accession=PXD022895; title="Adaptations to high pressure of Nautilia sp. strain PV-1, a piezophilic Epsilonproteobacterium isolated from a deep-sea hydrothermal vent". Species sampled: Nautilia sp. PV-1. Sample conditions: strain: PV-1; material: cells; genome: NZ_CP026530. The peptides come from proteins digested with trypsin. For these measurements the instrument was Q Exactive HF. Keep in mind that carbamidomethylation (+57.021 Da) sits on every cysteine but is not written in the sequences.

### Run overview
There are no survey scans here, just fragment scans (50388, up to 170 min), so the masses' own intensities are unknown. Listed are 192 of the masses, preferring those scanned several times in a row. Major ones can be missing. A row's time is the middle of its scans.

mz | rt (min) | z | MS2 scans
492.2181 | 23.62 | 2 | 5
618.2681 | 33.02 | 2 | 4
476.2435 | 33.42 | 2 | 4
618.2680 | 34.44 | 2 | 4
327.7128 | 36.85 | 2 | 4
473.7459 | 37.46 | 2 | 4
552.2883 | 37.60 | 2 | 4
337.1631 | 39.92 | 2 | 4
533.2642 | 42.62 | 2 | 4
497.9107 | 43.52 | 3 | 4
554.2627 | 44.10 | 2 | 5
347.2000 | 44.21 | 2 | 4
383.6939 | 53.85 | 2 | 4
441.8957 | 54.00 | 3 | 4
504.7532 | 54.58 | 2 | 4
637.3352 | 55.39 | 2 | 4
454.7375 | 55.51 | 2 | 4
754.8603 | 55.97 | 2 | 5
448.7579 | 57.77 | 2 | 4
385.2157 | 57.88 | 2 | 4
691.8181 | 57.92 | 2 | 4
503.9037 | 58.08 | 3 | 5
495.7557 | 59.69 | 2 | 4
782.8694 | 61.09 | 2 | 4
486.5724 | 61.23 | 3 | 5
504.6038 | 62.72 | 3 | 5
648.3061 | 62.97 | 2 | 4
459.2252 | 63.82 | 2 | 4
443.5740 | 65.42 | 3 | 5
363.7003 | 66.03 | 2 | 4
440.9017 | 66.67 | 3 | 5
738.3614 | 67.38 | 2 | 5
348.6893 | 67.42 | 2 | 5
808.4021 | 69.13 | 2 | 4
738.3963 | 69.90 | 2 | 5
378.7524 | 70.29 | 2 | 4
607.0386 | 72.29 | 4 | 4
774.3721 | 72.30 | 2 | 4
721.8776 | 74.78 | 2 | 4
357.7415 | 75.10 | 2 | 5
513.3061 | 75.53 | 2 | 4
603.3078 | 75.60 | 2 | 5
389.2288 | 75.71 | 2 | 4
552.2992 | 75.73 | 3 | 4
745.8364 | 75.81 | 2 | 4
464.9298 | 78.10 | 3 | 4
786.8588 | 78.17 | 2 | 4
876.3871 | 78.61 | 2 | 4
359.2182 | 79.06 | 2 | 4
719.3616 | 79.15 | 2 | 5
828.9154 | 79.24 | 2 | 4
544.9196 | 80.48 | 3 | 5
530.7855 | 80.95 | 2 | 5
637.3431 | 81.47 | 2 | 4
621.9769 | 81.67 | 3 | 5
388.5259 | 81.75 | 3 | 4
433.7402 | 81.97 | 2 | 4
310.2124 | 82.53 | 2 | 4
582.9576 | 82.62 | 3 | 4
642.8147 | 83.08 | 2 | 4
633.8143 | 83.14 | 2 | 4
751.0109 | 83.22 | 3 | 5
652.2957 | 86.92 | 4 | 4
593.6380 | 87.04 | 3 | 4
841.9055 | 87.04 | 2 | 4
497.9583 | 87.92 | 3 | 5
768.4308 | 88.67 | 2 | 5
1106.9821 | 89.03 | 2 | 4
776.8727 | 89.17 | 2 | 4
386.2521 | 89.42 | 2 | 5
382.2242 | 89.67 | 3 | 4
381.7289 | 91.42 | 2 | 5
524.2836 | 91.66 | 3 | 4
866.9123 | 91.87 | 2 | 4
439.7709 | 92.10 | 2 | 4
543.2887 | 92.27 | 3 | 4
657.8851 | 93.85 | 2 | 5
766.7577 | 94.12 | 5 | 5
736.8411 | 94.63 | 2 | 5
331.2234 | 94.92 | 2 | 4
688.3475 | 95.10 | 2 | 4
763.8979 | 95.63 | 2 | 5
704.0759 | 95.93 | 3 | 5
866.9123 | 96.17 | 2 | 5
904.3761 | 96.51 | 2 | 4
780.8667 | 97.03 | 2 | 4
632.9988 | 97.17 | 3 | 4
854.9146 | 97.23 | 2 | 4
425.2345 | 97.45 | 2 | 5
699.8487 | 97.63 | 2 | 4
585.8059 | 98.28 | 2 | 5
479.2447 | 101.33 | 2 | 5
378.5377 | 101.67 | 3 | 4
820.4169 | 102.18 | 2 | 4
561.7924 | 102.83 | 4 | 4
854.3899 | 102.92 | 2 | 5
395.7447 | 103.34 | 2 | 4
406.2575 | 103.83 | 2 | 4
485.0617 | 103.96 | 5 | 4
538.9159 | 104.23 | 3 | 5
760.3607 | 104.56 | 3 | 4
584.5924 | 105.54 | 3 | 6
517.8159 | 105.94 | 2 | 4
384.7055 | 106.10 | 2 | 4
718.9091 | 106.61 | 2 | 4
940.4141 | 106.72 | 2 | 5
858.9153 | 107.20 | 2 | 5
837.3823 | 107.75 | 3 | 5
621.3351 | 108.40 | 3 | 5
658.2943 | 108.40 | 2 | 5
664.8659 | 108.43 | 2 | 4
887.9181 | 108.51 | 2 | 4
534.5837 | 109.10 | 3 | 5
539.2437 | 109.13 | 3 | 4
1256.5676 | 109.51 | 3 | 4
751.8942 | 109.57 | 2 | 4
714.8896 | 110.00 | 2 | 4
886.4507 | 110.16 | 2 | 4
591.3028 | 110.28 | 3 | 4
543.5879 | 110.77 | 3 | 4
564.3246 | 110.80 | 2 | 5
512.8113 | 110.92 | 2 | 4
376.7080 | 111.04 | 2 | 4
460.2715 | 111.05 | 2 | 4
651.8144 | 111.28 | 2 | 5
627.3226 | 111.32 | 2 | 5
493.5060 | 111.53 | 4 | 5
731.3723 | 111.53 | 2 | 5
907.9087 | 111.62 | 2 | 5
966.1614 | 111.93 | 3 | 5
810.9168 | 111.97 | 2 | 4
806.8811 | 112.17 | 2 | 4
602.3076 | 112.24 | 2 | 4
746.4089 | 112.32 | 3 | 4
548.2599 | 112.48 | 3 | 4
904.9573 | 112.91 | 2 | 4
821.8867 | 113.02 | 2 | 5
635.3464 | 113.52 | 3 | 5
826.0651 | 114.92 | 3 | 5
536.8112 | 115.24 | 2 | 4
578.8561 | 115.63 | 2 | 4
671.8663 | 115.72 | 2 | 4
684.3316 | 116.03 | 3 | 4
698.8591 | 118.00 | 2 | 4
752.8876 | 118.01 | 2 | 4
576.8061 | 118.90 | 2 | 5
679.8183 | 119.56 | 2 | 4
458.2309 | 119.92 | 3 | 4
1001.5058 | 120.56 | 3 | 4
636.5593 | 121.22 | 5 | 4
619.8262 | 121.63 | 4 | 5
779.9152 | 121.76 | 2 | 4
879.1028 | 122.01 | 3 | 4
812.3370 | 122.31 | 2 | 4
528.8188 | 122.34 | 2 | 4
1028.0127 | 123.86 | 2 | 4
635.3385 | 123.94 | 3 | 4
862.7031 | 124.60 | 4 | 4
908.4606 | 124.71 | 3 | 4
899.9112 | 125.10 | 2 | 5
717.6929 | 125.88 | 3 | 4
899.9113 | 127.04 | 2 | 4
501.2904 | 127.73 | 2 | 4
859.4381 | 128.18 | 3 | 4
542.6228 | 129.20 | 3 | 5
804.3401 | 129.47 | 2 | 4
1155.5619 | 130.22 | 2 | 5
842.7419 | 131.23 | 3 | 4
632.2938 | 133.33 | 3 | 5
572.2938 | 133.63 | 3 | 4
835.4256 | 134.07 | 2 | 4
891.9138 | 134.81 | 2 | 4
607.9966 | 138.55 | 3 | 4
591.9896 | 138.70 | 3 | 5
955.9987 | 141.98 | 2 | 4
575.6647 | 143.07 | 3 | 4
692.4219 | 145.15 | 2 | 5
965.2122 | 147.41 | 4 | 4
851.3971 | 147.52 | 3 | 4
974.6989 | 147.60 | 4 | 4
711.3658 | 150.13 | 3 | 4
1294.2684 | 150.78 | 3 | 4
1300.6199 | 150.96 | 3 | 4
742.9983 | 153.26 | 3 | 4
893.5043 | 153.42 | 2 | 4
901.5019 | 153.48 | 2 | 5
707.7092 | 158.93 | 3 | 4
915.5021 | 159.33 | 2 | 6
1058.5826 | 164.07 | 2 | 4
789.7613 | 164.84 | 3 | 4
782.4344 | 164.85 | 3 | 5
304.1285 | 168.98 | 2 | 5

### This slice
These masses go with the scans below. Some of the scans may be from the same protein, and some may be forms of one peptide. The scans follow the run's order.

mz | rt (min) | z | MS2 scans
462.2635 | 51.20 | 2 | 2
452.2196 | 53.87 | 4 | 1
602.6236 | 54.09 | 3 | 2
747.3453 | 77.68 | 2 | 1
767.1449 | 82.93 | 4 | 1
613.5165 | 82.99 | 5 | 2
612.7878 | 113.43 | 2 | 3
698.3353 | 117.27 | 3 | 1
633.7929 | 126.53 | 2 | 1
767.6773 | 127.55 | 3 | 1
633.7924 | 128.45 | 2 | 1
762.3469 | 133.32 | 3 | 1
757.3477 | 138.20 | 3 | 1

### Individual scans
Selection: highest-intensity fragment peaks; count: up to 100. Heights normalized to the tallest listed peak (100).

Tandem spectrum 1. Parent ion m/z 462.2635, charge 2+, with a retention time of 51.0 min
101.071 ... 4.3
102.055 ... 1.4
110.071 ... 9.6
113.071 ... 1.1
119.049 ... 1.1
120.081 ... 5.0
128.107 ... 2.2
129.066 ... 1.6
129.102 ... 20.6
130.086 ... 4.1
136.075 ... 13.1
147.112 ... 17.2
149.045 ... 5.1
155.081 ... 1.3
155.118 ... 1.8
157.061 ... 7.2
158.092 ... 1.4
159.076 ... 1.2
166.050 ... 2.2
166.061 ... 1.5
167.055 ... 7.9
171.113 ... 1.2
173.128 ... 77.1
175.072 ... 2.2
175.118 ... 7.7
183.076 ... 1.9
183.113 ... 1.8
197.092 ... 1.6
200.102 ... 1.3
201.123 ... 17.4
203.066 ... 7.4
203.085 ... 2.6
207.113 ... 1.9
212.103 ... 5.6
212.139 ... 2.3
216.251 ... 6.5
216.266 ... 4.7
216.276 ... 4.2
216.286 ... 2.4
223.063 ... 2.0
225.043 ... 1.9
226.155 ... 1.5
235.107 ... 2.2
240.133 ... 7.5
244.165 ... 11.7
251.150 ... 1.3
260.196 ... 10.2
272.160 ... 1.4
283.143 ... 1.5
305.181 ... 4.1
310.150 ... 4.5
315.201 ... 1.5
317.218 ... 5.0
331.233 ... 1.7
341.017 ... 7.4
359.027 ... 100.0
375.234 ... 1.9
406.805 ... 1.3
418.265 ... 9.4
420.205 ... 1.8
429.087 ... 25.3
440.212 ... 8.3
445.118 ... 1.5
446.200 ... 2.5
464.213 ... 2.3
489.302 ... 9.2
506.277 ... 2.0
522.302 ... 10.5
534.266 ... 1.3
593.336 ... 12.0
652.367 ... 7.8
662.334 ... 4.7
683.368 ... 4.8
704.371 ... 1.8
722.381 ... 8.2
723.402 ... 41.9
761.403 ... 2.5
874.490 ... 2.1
Leading candidate: TVAYATGIK - high
From: OorB subunit of 2-oxoglutarate:acceptor oxidoreductase (NAMH_1227, B9L5I2, Nautilia profundicola)
Peak identities:
m/z 147.11: y1
m/z 260.20: y2
m/z 317.22: y3
m/z 418.27: y4
m/z 489.30: y5
m/z 652.37: y6
m/z 723.40: y7
m/z 201.12: b2
m/z 272.16: b3
m/z 129.10: y1-H2O
m/z 130.09: y1-NH3
m/z 183.11: b2-H2O
m/z 173.13: a2
m/z 244.17: a3
m/z 136.08: imm(Y)

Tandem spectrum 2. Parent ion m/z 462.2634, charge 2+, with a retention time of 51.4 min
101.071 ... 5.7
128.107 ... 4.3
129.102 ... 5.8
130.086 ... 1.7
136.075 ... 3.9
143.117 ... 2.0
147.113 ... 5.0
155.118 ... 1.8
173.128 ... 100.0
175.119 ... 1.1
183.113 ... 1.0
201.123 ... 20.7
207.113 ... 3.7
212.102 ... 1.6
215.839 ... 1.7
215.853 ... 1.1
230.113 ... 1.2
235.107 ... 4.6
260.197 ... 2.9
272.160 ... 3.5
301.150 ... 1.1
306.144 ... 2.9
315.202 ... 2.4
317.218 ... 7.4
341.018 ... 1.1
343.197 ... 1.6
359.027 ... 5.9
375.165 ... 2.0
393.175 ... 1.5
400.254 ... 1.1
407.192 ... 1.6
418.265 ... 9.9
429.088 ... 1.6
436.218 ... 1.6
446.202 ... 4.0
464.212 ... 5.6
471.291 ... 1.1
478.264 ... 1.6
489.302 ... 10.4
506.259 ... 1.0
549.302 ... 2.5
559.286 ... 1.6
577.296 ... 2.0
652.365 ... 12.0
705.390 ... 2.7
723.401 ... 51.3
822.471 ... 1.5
Same precursor as scan 1 and at about the same time. The peaks in common include that scan's b3, y1, y2, y3, y4, y5, y6 and y7.
Leading candidate: TVAYATGIK - high
From: OorB subunit of 2-oxoglutarate:acceptor oxidoreductase (NAMH_1227, B9L5I2, Nautilia profundicola)
Peak identities:
m/z 147.11: y1
m/z 260.20: y2
m/z 317.22: y3
m/z 418.27: y4
m/z 489.30: y5
m/z 652.37: y6
m/z 723.40: y7
m/z 822.47: y8
m/z 201.12: b2
m/z 272.16: b3
m/z 506.26: b5
m/z 129.10: y1-H2O
m/z 130.09: y1-NH3
m/z 400.25: y4-H2O
m/z 471.29: y5-H2O
m/z 705.39: y7-H2O
m/z 183.11: b2-H2O
m/z 173.13: a2
m/z 478.26: a5
m/z 207.11: int AY-CO
m/z 212.10: int ATG-H2O
m/z 230.11: int ATG
m/z 235.11: int AY
m/z 306.14: int AYA
m/z 343.20: int ATGI
m/z 393.18: int YATG
m/z 407.19: int AYAT
m/z 136.08: imm(Y)

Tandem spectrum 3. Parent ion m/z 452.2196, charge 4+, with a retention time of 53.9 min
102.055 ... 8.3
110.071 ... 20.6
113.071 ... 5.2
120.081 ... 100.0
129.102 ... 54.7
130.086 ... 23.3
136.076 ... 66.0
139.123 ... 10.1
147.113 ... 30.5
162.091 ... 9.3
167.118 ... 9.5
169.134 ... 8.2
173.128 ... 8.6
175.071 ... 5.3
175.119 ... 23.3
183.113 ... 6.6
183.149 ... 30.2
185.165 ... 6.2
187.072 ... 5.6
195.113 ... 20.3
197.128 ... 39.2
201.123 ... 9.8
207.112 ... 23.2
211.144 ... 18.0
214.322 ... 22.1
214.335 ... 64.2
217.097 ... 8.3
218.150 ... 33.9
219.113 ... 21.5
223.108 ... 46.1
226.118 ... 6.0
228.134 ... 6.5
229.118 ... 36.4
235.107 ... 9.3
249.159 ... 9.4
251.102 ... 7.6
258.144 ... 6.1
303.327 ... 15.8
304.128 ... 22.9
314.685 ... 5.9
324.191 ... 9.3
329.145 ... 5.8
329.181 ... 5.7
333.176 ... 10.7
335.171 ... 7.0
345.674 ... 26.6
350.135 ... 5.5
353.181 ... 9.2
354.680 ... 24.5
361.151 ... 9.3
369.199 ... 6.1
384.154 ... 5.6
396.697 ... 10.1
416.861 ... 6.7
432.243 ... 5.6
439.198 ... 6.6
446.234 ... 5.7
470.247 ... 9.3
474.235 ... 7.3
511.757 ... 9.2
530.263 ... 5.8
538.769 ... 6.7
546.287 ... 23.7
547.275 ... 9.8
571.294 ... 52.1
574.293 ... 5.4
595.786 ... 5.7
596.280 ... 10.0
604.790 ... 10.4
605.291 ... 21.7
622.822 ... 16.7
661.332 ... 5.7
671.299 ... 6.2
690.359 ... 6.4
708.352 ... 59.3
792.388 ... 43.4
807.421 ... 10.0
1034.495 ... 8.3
Leading candidate: FSSYIDANTVHTTHGR - high
From: OorB subunit of 2-oxoglutarate:acceptor oxidoreductase (NAMH_1227, B9L5I2, Nautilia profundicola)
Peak identities:
m/z 175.12: y1
m/z 369.20: y3
m/z 470.25: y4
m/z 571.29: y5
m/z 708.35: y6
m/z 354.68: y6++
m/z 807.42: y7
m/z 511.76: y9++
m/z 547.28: y10++
m/z 604.79: y11++
m/z 661.33: y12++
m/z 235.11: b2
m/z 345.67: y6-H2O++
m/z 538.77: y10-NH3++
m/z 595.79: y11-H2O++
m/z 596.28: y11-NH3++
m/z 217.10: b2-H2O
m/z 304.13: b3-H2O
m/z 207.11: a2
m/z 110.07: imm(H)
m/z 120.08: imm(F)
m/z 136.08: imm(Y)

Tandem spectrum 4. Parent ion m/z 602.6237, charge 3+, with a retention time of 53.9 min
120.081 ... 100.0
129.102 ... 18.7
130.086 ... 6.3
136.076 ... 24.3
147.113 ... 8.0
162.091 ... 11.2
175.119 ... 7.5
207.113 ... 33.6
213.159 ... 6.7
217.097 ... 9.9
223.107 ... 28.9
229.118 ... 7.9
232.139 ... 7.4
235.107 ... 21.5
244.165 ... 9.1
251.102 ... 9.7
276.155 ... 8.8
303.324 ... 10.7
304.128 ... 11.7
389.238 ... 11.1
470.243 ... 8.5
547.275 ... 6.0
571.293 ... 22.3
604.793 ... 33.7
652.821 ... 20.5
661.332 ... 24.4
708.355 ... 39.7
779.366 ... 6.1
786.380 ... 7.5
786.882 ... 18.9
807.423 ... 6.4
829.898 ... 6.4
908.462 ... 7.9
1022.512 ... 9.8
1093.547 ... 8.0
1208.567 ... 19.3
Same neutral mass as scan 3, in a different charge state and at about the same time. Shared peaks include scan 3's y1, y4, y5, y6, y7, y10++, y11++ and y12++.
Leading candidate: FSSYIDANTVHTTHGR - high
From: OorB subunit of 2-oxoglutarate:acceptor oxidoreductase (NAMH_1227, B9L5I2, Nautilia profundicola)
Peak identities:
m/z 175.12: y1
m/z 232.14: y2
m/z 470.24: y4
m/z 571.29: y5
m/z 708.36: y6
m/z 807.42: y7
m/z 908.46: y8
m/z 1022.51: y9
m/z 1093.55: y10
m/z 547.28: y10++
m/z 1208.57: y11
m/z 604.79: y11++
m/z 661.33: y12++
m/z 786.38: y14++
m/z 829.90: y15++
m/z 235.11: b2
m/z 652.82: y12-NH3++
m/z 217.10: b2-H2O
m/z 304.13: b3-H2O
m/z 207.11: a2
m/z 223.11: int SY-CO
m/z 229.12: int ID
m/z 251.10: int SY
m/z 120.08: imm(F)
m/z 136.08: imm(Y)

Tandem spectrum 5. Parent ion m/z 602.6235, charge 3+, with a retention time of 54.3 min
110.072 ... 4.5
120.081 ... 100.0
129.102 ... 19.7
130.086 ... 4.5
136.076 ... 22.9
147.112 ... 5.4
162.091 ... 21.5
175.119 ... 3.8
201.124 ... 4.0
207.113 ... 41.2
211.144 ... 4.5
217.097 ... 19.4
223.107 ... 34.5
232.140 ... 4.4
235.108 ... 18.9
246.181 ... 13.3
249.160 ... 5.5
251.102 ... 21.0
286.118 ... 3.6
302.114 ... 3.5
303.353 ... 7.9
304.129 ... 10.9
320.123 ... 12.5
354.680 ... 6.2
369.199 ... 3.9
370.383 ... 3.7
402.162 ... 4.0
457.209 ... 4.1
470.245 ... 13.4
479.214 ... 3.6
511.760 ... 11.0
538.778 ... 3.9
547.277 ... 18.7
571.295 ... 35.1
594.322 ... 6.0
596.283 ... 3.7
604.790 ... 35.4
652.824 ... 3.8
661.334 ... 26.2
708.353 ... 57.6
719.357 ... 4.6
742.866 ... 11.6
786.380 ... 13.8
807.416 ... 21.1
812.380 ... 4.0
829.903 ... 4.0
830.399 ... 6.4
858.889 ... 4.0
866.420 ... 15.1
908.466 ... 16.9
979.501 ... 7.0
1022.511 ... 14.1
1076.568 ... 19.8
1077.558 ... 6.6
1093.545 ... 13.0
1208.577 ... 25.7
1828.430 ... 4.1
The same precursor as scan 4 and at about the same time. The peaks in common include that scan's y9, y10, y10++, y11, y11++, y12++, y14++ and y15++.
Leading candidate: FSSYIDANTVHTTHGR - high
From: OorB subunit of 2-oxoglutarate:acceptor oxidoreductase (NAMH_1227, B9L5I2, Nautilia profundicola)
Peak identities:
m/z 175.12: y1
m/z 232.14: y2
m/z 369.20: y3
m/z 470.25: y4
m/z 571.30: y5
m/z 708.35: y6
m/z 354.68: y6++
m/z 807.42: y7
m/z 908.47: y8
m/z 1022.51: y9
m/z 511.76: y9++
m/z 1093.55: y10
m/z 547.28: y10++
m/z 1208.58: y11
m/z 604.79: y11++
m/z 661.33: y12++
m/z 742.87: y13++
m/z 786.38: y14++
m/z 829.90: y15++
m/z 235.11: b2
m/z 596.28: y11-NH3++
m/z 652.82: y12-NH3++
m/z 217.10: b2-H2O
m/z 304.13: b3-H2O
m/z 207.11: a2
m/z 201.12: int TV
m/z 223.11: int SY-CO
m/z 251.10: int SY
m/z 402.16: int DANT
m/z 479.21: int SYID
m/z 110.07: imm(H)
m/z 120.08: imm(F)
m/z 136.08: imm(Y)
m/z 830.40: y15++ M+1

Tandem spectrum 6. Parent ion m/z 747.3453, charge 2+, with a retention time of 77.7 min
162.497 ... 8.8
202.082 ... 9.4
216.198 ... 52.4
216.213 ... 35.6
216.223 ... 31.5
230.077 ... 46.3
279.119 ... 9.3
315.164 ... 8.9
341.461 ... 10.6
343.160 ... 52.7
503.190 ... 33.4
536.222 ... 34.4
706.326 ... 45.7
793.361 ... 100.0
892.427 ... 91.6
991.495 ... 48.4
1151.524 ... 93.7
Leading candidate: NDICVVSGIGCSGR - high
From: OorB subunit of 2-oxoglutarate:acceptor oxidoreductase (NAMH_1227, B9L5I2, Nautilia profundicola)
Peak identities:
m/z 536.22: y5
m/z 706.33: y7
m/z 793.36: y8
m/z 892.43: y9
m/z 991.50: y10
m/z 1151.52: y11
m/z 230.08: b2
m/z 343.16: b3
m/z 503.19: b4
m/z 202.08: a2
m/z 315.16: a3

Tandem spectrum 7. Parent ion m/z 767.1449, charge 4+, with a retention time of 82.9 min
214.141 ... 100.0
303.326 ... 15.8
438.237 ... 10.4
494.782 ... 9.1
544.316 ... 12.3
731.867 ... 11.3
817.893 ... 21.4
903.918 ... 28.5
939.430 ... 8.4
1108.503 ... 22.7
Leading candidate: LANPDKHVIVVAGDGDGLAIGGNHTIHGCR picked at isotope +2 - fairly high
From: OorB subunit of 2-oxoglutarate:acceptor oxidoreductase (NAMH_1227, B9L5I2, Nautilia profundicola)
Peak identities:
m/z 1108.50: y10
m/z 731.87: y14++
m/z 817.89: y16++
m/z 903.92: y18++
m/z 939.43: y19++
m/z 438.24: b8++
m/z 494.78: b9++
m/z 544.32: b10++

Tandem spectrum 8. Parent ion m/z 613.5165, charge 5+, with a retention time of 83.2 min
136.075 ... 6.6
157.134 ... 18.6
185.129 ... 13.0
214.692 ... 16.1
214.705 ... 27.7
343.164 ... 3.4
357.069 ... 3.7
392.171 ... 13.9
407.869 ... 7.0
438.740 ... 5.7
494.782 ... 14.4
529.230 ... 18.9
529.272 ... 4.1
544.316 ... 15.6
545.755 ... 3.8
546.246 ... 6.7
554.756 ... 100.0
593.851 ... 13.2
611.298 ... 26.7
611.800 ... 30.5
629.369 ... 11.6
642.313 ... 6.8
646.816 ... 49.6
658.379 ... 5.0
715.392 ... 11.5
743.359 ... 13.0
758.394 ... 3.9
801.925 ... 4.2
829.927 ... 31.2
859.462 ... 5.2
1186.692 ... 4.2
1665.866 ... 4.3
Leading candidate: LANPDKHVIVVAGDGDGLAIGGNHTIHGCR - fairly high
From: OorB subunit of 2-oxoglutarate:acceptor oxidoreductase (NAMH_1227, B9L5I2, Nautilia profundicola)
Peak identities:
m/z 392.17: y3
m/z 529.23: y4
m/z 642.31: y5
m/z 743.36: y6
m/z 554.76: y10++
m/z 611.30: y11++
m/z 407.87: y11+++
m/z 646.82: y12++
m/z 185.13: b2
m/z 494.78: b9++
m/z 544.32: b10++
m/z 1186.69: b11
m/z 593.85: b11++
m/z 629.37: b12++
m/z 715.39: b14++
m/z 829.93: b17++
m/z 545.76: y10-H2O++
m/z 546.25: y10-NH3++
m/z 758.39: b7-H2O
m/z 157.13: a2
m/z 343.16: int VAGD
m/z 611.80: y11++ M+1

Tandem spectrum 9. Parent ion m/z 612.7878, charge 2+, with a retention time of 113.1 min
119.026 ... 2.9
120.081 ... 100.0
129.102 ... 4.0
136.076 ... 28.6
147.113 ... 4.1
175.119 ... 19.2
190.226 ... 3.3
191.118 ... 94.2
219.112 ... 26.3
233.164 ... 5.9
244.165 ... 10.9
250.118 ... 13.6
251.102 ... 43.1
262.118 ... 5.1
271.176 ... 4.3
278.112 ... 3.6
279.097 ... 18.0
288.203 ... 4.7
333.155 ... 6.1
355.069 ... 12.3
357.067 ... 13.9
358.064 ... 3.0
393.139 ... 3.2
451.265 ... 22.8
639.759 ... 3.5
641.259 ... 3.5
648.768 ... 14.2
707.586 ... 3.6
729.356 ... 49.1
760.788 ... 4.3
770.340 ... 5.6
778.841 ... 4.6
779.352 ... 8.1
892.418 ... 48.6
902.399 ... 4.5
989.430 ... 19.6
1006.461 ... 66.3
Leading candidate: AFNYDYYLR - high
From: OorB subunit of 2-oxoglutarate:acceptor oxidoreductase (NAMH_1227, B9L5I2, Nautilia profundicola)
Peak identities:
m/z 175.12: y1
m/z 288.20: y2
m/z 451.27: y3
m/z 729.36: y5
m/z 892.42: y6
m/z 1006.46: y7
m/z 219.11: b2
m/z 333.16: b3
m/z 271.18: y2-NH3
m/z 989.43: y7-NH3
m/z 191.12: a2
m/z 250.12: int NY-CO
m/z 251.10: int YD-CO
m/z 262.12: int FN
m/z 278.11: int NY
m/z 279.10: int YD
m/z 393.14: int NYD
m/z 120.08: imm(F)
m/z 136.08: imm(Y)

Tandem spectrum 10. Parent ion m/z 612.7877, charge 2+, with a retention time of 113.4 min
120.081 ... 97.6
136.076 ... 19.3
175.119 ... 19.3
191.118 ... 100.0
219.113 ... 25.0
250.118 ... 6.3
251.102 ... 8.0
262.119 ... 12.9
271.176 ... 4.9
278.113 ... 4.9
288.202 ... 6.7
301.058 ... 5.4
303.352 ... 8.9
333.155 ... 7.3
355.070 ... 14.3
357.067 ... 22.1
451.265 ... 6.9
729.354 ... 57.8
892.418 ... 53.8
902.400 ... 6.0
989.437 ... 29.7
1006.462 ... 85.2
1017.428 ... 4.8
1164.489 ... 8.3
Same precursor as scan 9 and at about the same time. Recurring here: scan 9's b2, b3, y1, y2, y3, y5, y6 and y7.
Leading candidate: AFNYDYYLR - high
From: OorB subunit of 2-oxoglutarate:acceptor oxidoreductase (NAMH_1227, B9L5I2, Nautilia profundicola)
Peak identities:
m/z 175.12: y1
m/z 288.20: y2
m/z 451.27: y3
m/z 729.35: y5
m/z 892.42: y6
m/z 1006.46: y7
m/z 219.11: b2
m/z 333.16: b3
m/z 271.18: y2-NH3
m/z 989.44: y7-NH3
m/z 191.12: a2
m/z 250.12: int NY-CO
m/z 262.12: int FN
m/z 278.11: int NY
m/z 120.08: imm(F)
m/z 136.08: imm(Y)

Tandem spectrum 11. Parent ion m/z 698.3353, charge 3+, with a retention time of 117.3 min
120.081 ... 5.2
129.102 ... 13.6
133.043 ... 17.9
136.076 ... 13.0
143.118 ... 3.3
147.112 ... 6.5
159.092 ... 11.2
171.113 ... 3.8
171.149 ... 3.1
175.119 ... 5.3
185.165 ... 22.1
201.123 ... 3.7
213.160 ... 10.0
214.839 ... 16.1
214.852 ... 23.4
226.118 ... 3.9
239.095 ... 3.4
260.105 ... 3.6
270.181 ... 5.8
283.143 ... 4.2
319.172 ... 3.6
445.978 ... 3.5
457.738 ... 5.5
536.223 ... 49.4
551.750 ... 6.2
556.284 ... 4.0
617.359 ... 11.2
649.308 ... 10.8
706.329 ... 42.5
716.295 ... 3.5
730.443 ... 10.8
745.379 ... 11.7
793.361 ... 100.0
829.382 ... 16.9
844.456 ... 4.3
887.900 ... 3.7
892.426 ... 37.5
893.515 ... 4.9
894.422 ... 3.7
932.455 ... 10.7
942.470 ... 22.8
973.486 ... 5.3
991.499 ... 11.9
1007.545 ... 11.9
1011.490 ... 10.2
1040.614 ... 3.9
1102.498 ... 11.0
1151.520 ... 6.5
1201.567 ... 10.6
Against scan 6, this peptide measures about 599.31 Da heavier. Shared peaks include that scan's y5, y7, y8, y9, y10 and y11. Moved by the same mass: that scan's b2 to 829.38 (b7 here), b3 to 942.47 (b8 here), b4 to 1102.50 (b9 here).
Leading candidate: LGWDKNDICVVSGIGCSGR - high
From: OorB subunit of 2-oxoglutarate:acceptor oxidoreductase (NAMH_1227, B9L5I2, Nautilia profundicola)
Peak identities:
m/z 175.12: y1
m/z 319.17: y3
m/z 536.22: y5
m/z 649.31: y6
m/z 706.33: y7
m/z 793.36: y8
m/z 892.43: y9
m/z 991.50: y10
m/z 1151.52: y11
m/z 171.11: b2
m/z 829.38: b7
m/z 942.47: b8
m/z 1102.50: b9
m/z 551.75: b9++
m/z 1201.57: b10
m/z 260.11: y5-NH3++
m/z 973.49: y10-H2O
m/z 143.12: a2
m/z 133.04: imm(C(cam))
m/z 159.09: imm(W)

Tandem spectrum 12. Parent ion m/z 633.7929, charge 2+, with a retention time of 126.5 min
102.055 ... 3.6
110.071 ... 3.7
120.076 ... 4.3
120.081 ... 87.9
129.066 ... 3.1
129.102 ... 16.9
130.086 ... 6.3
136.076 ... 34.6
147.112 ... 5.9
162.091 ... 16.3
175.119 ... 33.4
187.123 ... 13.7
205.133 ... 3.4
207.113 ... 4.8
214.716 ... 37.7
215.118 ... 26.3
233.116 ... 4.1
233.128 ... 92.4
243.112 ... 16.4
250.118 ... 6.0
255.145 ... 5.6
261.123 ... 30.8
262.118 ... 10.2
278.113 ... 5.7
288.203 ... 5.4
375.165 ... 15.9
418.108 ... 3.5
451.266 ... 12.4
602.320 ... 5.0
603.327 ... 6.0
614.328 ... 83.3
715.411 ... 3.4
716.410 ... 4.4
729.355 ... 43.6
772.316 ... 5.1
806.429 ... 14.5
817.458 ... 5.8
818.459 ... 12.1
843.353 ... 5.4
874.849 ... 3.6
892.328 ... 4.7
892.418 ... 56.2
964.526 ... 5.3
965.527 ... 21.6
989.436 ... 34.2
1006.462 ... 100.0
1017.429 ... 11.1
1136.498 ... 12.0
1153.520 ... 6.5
Compared with scan 9, this peptide measures about 42.01 Da heavier. The peaks in common include that scan's y1, y2, y3, y5, y6 and y7. Moved by the same mass: that scan's b2 to 261.12, b3 to 375.17.
Leading candidate: (+42.01)-AFNYDYYLR - high
From: OorB subunit of 2-oxoglutarate:acceptor oxidoreductase (NAMH_1227, B9L5I2, Nautilia profundicola)
Peak identities:
m/z 175.12: y1
m/z 288.20: y2
m/z 451.27: y3
m/z 614.33: y4
m/z 729.36: y5
m/z 892.42: y6
m/z 1006.46: y7
m/z 1153.52: y8
m/z 261.12: b2
m/z 375.17: b3
m/z 989.44: y7-NH3
m/z 1136.50: y8-NH3
m/z 243.11: b2-H2O
m/z 233.13: a2
m/z 250.12: int NY-CO
m/z 262.12: int FN
m/z 278.11: int NY
m/z 120.08: imm(F)
m/z 136.08: imm(Y)

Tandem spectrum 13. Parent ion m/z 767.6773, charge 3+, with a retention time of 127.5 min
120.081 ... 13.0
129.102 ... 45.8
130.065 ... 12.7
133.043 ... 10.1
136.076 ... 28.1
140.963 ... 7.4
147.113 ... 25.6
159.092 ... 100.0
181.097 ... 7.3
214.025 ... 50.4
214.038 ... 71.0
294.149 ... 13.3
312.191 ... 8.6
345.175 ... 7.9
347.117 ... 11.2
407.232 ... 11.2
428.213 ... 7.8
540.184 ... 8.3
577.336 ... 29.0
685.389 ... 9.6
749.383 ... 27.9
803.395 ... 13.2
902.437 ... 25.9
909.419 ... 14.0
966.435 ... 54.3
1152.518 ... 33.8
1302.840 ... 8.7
Leading candidate: TDKM(+15.99)PTLWCWGCGDGIIM(+15.99)K - high
From: OorB subunit of 2-oxoglutarate:acceptor oxidoreductase (NAMH_1227, B9L5I2, Nautilia profundicola)
Peak identities:
m/z 147.11: y1
m/z 294.15: y2
m/z 407.23: y3
m/z 577.34: y5
m/z 749.38: y7
m/z 909.42: y8
m/z 966.44: y9
m/z 1152.52: y10
m/z 345.18: b3
m/z 803.40: b7
m/z 129.10: y1-H2O
m/z 685.39: y7-CH4SO
m/z 902.44: y9-CH4SO
m/z 428.21: b4-CH4SO
m/z 312.19: int PTL
m/z 347.12: int WC
m/z 133.04: imm(C(cam))
m/z 159.09: imm(W)

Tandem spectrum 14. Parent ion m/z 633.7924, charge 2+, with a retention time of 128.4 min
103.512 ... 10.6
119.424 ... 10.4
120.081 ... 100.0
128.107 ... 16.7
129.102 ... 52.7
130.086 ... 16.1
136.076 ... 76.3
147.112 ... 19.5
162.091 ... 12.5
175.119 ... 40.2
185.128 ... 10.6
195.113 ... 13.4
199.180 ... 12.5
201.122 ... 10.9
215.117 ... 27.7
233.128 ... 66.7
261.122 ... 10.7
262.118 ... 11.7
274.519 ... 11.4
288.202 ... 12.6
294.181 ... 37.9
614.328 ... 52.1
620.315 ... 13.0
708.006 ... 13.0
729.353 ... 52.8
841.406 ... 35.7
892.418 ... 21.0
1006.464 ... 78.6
The same precursor as scan 12, but 2 min later. Recurring here: that scan's b2, y1, y2, y4, y5, y6 and y7.
Leading candidate: (+42.01)-AFNYDYYLR - high
From: OorB subunit of 2-oxoglutarate:acceptor oxidoreductase (NAMH_1227, B9L5I2, Nautilia profundicola)
Peak identities:
m/z 175.12: y1
m/z 288.20: y2
m/z 614.33: y4
m/z 729.35: y5
m/z 892.42: y6
m/z 1006.46: y7
m/z 261.12: b2
m/z 233.13: a2
m/z 262.12: int FN
m/z 120.08: imm(F)
m/z 136.08: imm(Y)

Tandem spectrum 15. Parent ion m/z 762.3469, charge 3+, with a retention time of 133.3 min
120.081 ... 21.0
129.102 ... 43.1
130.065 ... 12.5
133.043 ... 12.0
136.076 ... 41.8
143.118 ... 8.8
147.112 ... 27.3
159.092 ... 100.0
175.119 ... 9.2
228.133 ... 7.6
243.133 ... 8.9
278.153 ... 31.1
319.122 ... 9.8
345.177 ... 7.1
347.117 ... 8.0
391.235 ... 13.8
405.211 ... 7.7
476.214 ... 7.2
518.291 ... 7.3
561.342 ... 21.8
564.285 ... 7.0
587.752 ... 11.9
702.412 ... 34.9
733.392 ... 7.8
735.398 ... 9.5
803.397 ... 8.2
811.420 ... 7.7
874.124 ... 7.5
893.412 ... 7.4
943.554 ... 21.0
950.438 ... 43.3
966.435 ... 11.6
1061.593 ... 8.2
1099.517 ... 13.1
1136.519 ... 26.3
Compared with scan 13, the neutral mass is about 15.99 Da lighter. Recurring here: scan 13's b3, b7 and y1. Moved by the same mass: scan 13's y2 to 278.15, y3 to 391.24, y5 to 561.34, y7 to 733.39, y8 to 893.41.
Leading candidate: TDKM(+15.99)PTLWCWGCGDGIIMK - high
From: OorB subunit of 2-oxoglutarate:acceptor oxidoreductase (NAMH_1227, B9L5I2, Nautilia profundicola)
Peak identities:
m/z 147.11: y1
m/z 278.15: y2
m/z 391.24: y3
m/z 561.34: y5
m/z 733.39: y7
m/z 893.41: y8
m/z 950.44: y9
m/z 1136.52: y10
m/z 345.18: b3
m/z 803.40: b7
m/z 129.10: y1-H2O
m/z 319.12: int WC-CO
m/z 347.12: int WC
m/z 133.04: imm(C(cam))
m/z 159.09: imm(W)

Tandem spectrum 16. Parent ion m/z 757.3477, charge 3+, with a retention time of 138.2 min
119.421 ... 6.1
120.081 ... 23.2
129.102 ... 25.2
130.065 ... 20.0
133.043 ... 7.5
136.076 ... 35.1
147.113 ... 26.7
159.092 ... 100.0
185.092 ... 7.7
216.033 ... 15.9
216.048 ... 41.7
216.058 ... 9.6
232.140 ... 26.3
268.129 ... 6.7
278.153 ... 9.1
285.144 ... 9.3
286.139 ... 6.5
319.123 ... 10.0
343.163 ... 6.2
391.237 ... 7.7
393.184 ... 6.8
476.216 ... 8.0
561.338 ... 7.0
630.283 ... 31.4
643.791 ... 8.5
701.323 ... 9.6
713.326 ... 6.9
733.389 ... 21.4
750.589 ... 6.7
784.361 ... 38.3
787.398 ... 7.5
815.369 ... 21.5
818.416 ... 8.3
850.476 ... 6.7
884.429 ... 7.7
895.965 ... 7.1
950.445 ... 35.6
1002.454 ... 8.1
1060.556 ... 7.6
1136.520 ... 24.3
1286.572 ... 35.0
Leading candidate: TDKMPTLWCWGCGDGIIMK picked at isotope +1 - high
From: OorB subunit of 2-oxoglutarate:acceptor oxidoreductase (NAMH_1227, B9L5I2, Nautilia profundicola)
Peak identities:
m/z 147.11: y1
m/z 278.15: y2
m/z 391.24: y3
m/z 561.34: y5
m/z 733.39: y7
m/z 950.45: y9
m/z 1136.52: y10
m/z 476.22: b4
m/z 787.40: b7
m/z 129.10: y1-H2O
m/z 286.14: int DGI
m/z 343.16: int GDGI
m/z 133.04: imm(C(cam))
m/z 159.09: imm(W)

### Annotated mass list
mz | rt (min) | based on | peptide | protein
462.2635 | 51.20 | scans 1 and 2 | TVAYATGIK | OorB subunit of 2-oxoglutarate:acceptor oxidoreductase (B9L5I2)
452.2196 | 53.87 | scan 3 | FSSYIDANTVHTTHGR | OorB subunit of 2-oxoglutarate:acceptor oxidoreductase (B9L5I2)
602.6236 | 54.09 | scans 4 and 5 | FSSYIDANTVHTTHGR | OorB subunit of 2-oxoglutarate:acceptor oxidoreductase (B9L5I2)
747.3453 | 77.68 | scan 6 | NDICVVSGIGCSGR | OorB subunit of 2-oxoglutarate:acceptor oxidoreductase (B9L5I2)
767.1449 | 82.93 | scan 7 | LANPDKHVIVVAGDGDGLAIGGNHTIHGCR picked at isotope +2 | OorB subunit of 2-oxoglutarate:acceptor oxidoreductase (B9L5I2)
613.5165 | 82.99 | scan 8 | LANPDKHVIVVAGDGDGLAIGGNHTIHGCR | OorB subunit of 2-oxoglutarate:acceptor oxidoreductase (B9L5I2)
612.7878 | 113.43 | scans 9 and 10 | AFNYDYYLR | OorB subunit of 2-oxoglutarate:acceptor oxidoreductase (B9L5I2)
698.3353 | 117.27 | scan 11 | LGWDKNDICVVSGIGCSGR | OorB subunit of 2-oxoglutarate:acceptor oxidoreductase (B9L5I2)
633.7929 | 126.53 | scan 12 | (+42.01)-AFNYDYYLR | OorB subunit of 2-oxoglutarate:acceptor oxidoreductase (B9L5I2)
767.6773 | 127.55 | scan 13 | TDKM(+15.99)PTLWCWGCGDGIIM(+15.99)K | OorB subunit of 2-oxoglutarate:acceptor oxidoreductase (B9L5I2)
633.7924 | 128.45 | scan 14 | (+42.01)-AFNYDYYLR | OorB subunit of 2-oxoglutarate:acceptor oxidoreductase (B9L5I2)
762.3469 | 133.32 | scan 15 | TDKM(+15.99)PTLWCWGCGDGIIMK | OorB subunit of 2-oxoglutarate:acceptor oxidoreductase (B9L5I2)
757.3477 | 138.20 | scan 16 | TDKMPTLWCWGCGDGIIMK picked at isotope +1 | OorB subunit of 2-oxoglutarate:acceptor oxidoreductase (B9L5I2)

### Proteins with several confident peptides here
- Scans 1, 2, 3, 4, 5, 6, 7, 8, 9, 10, 11, 12, 13, 14, 15 and 16: 7 peptides of OorB subunit of 2-oxoglutarate:acceptor oxidoreductase (NAMH_1227, B9L5I2, Nautilia profundicola). These scans cover residues 2-29 and 38-111 of its 276 residues.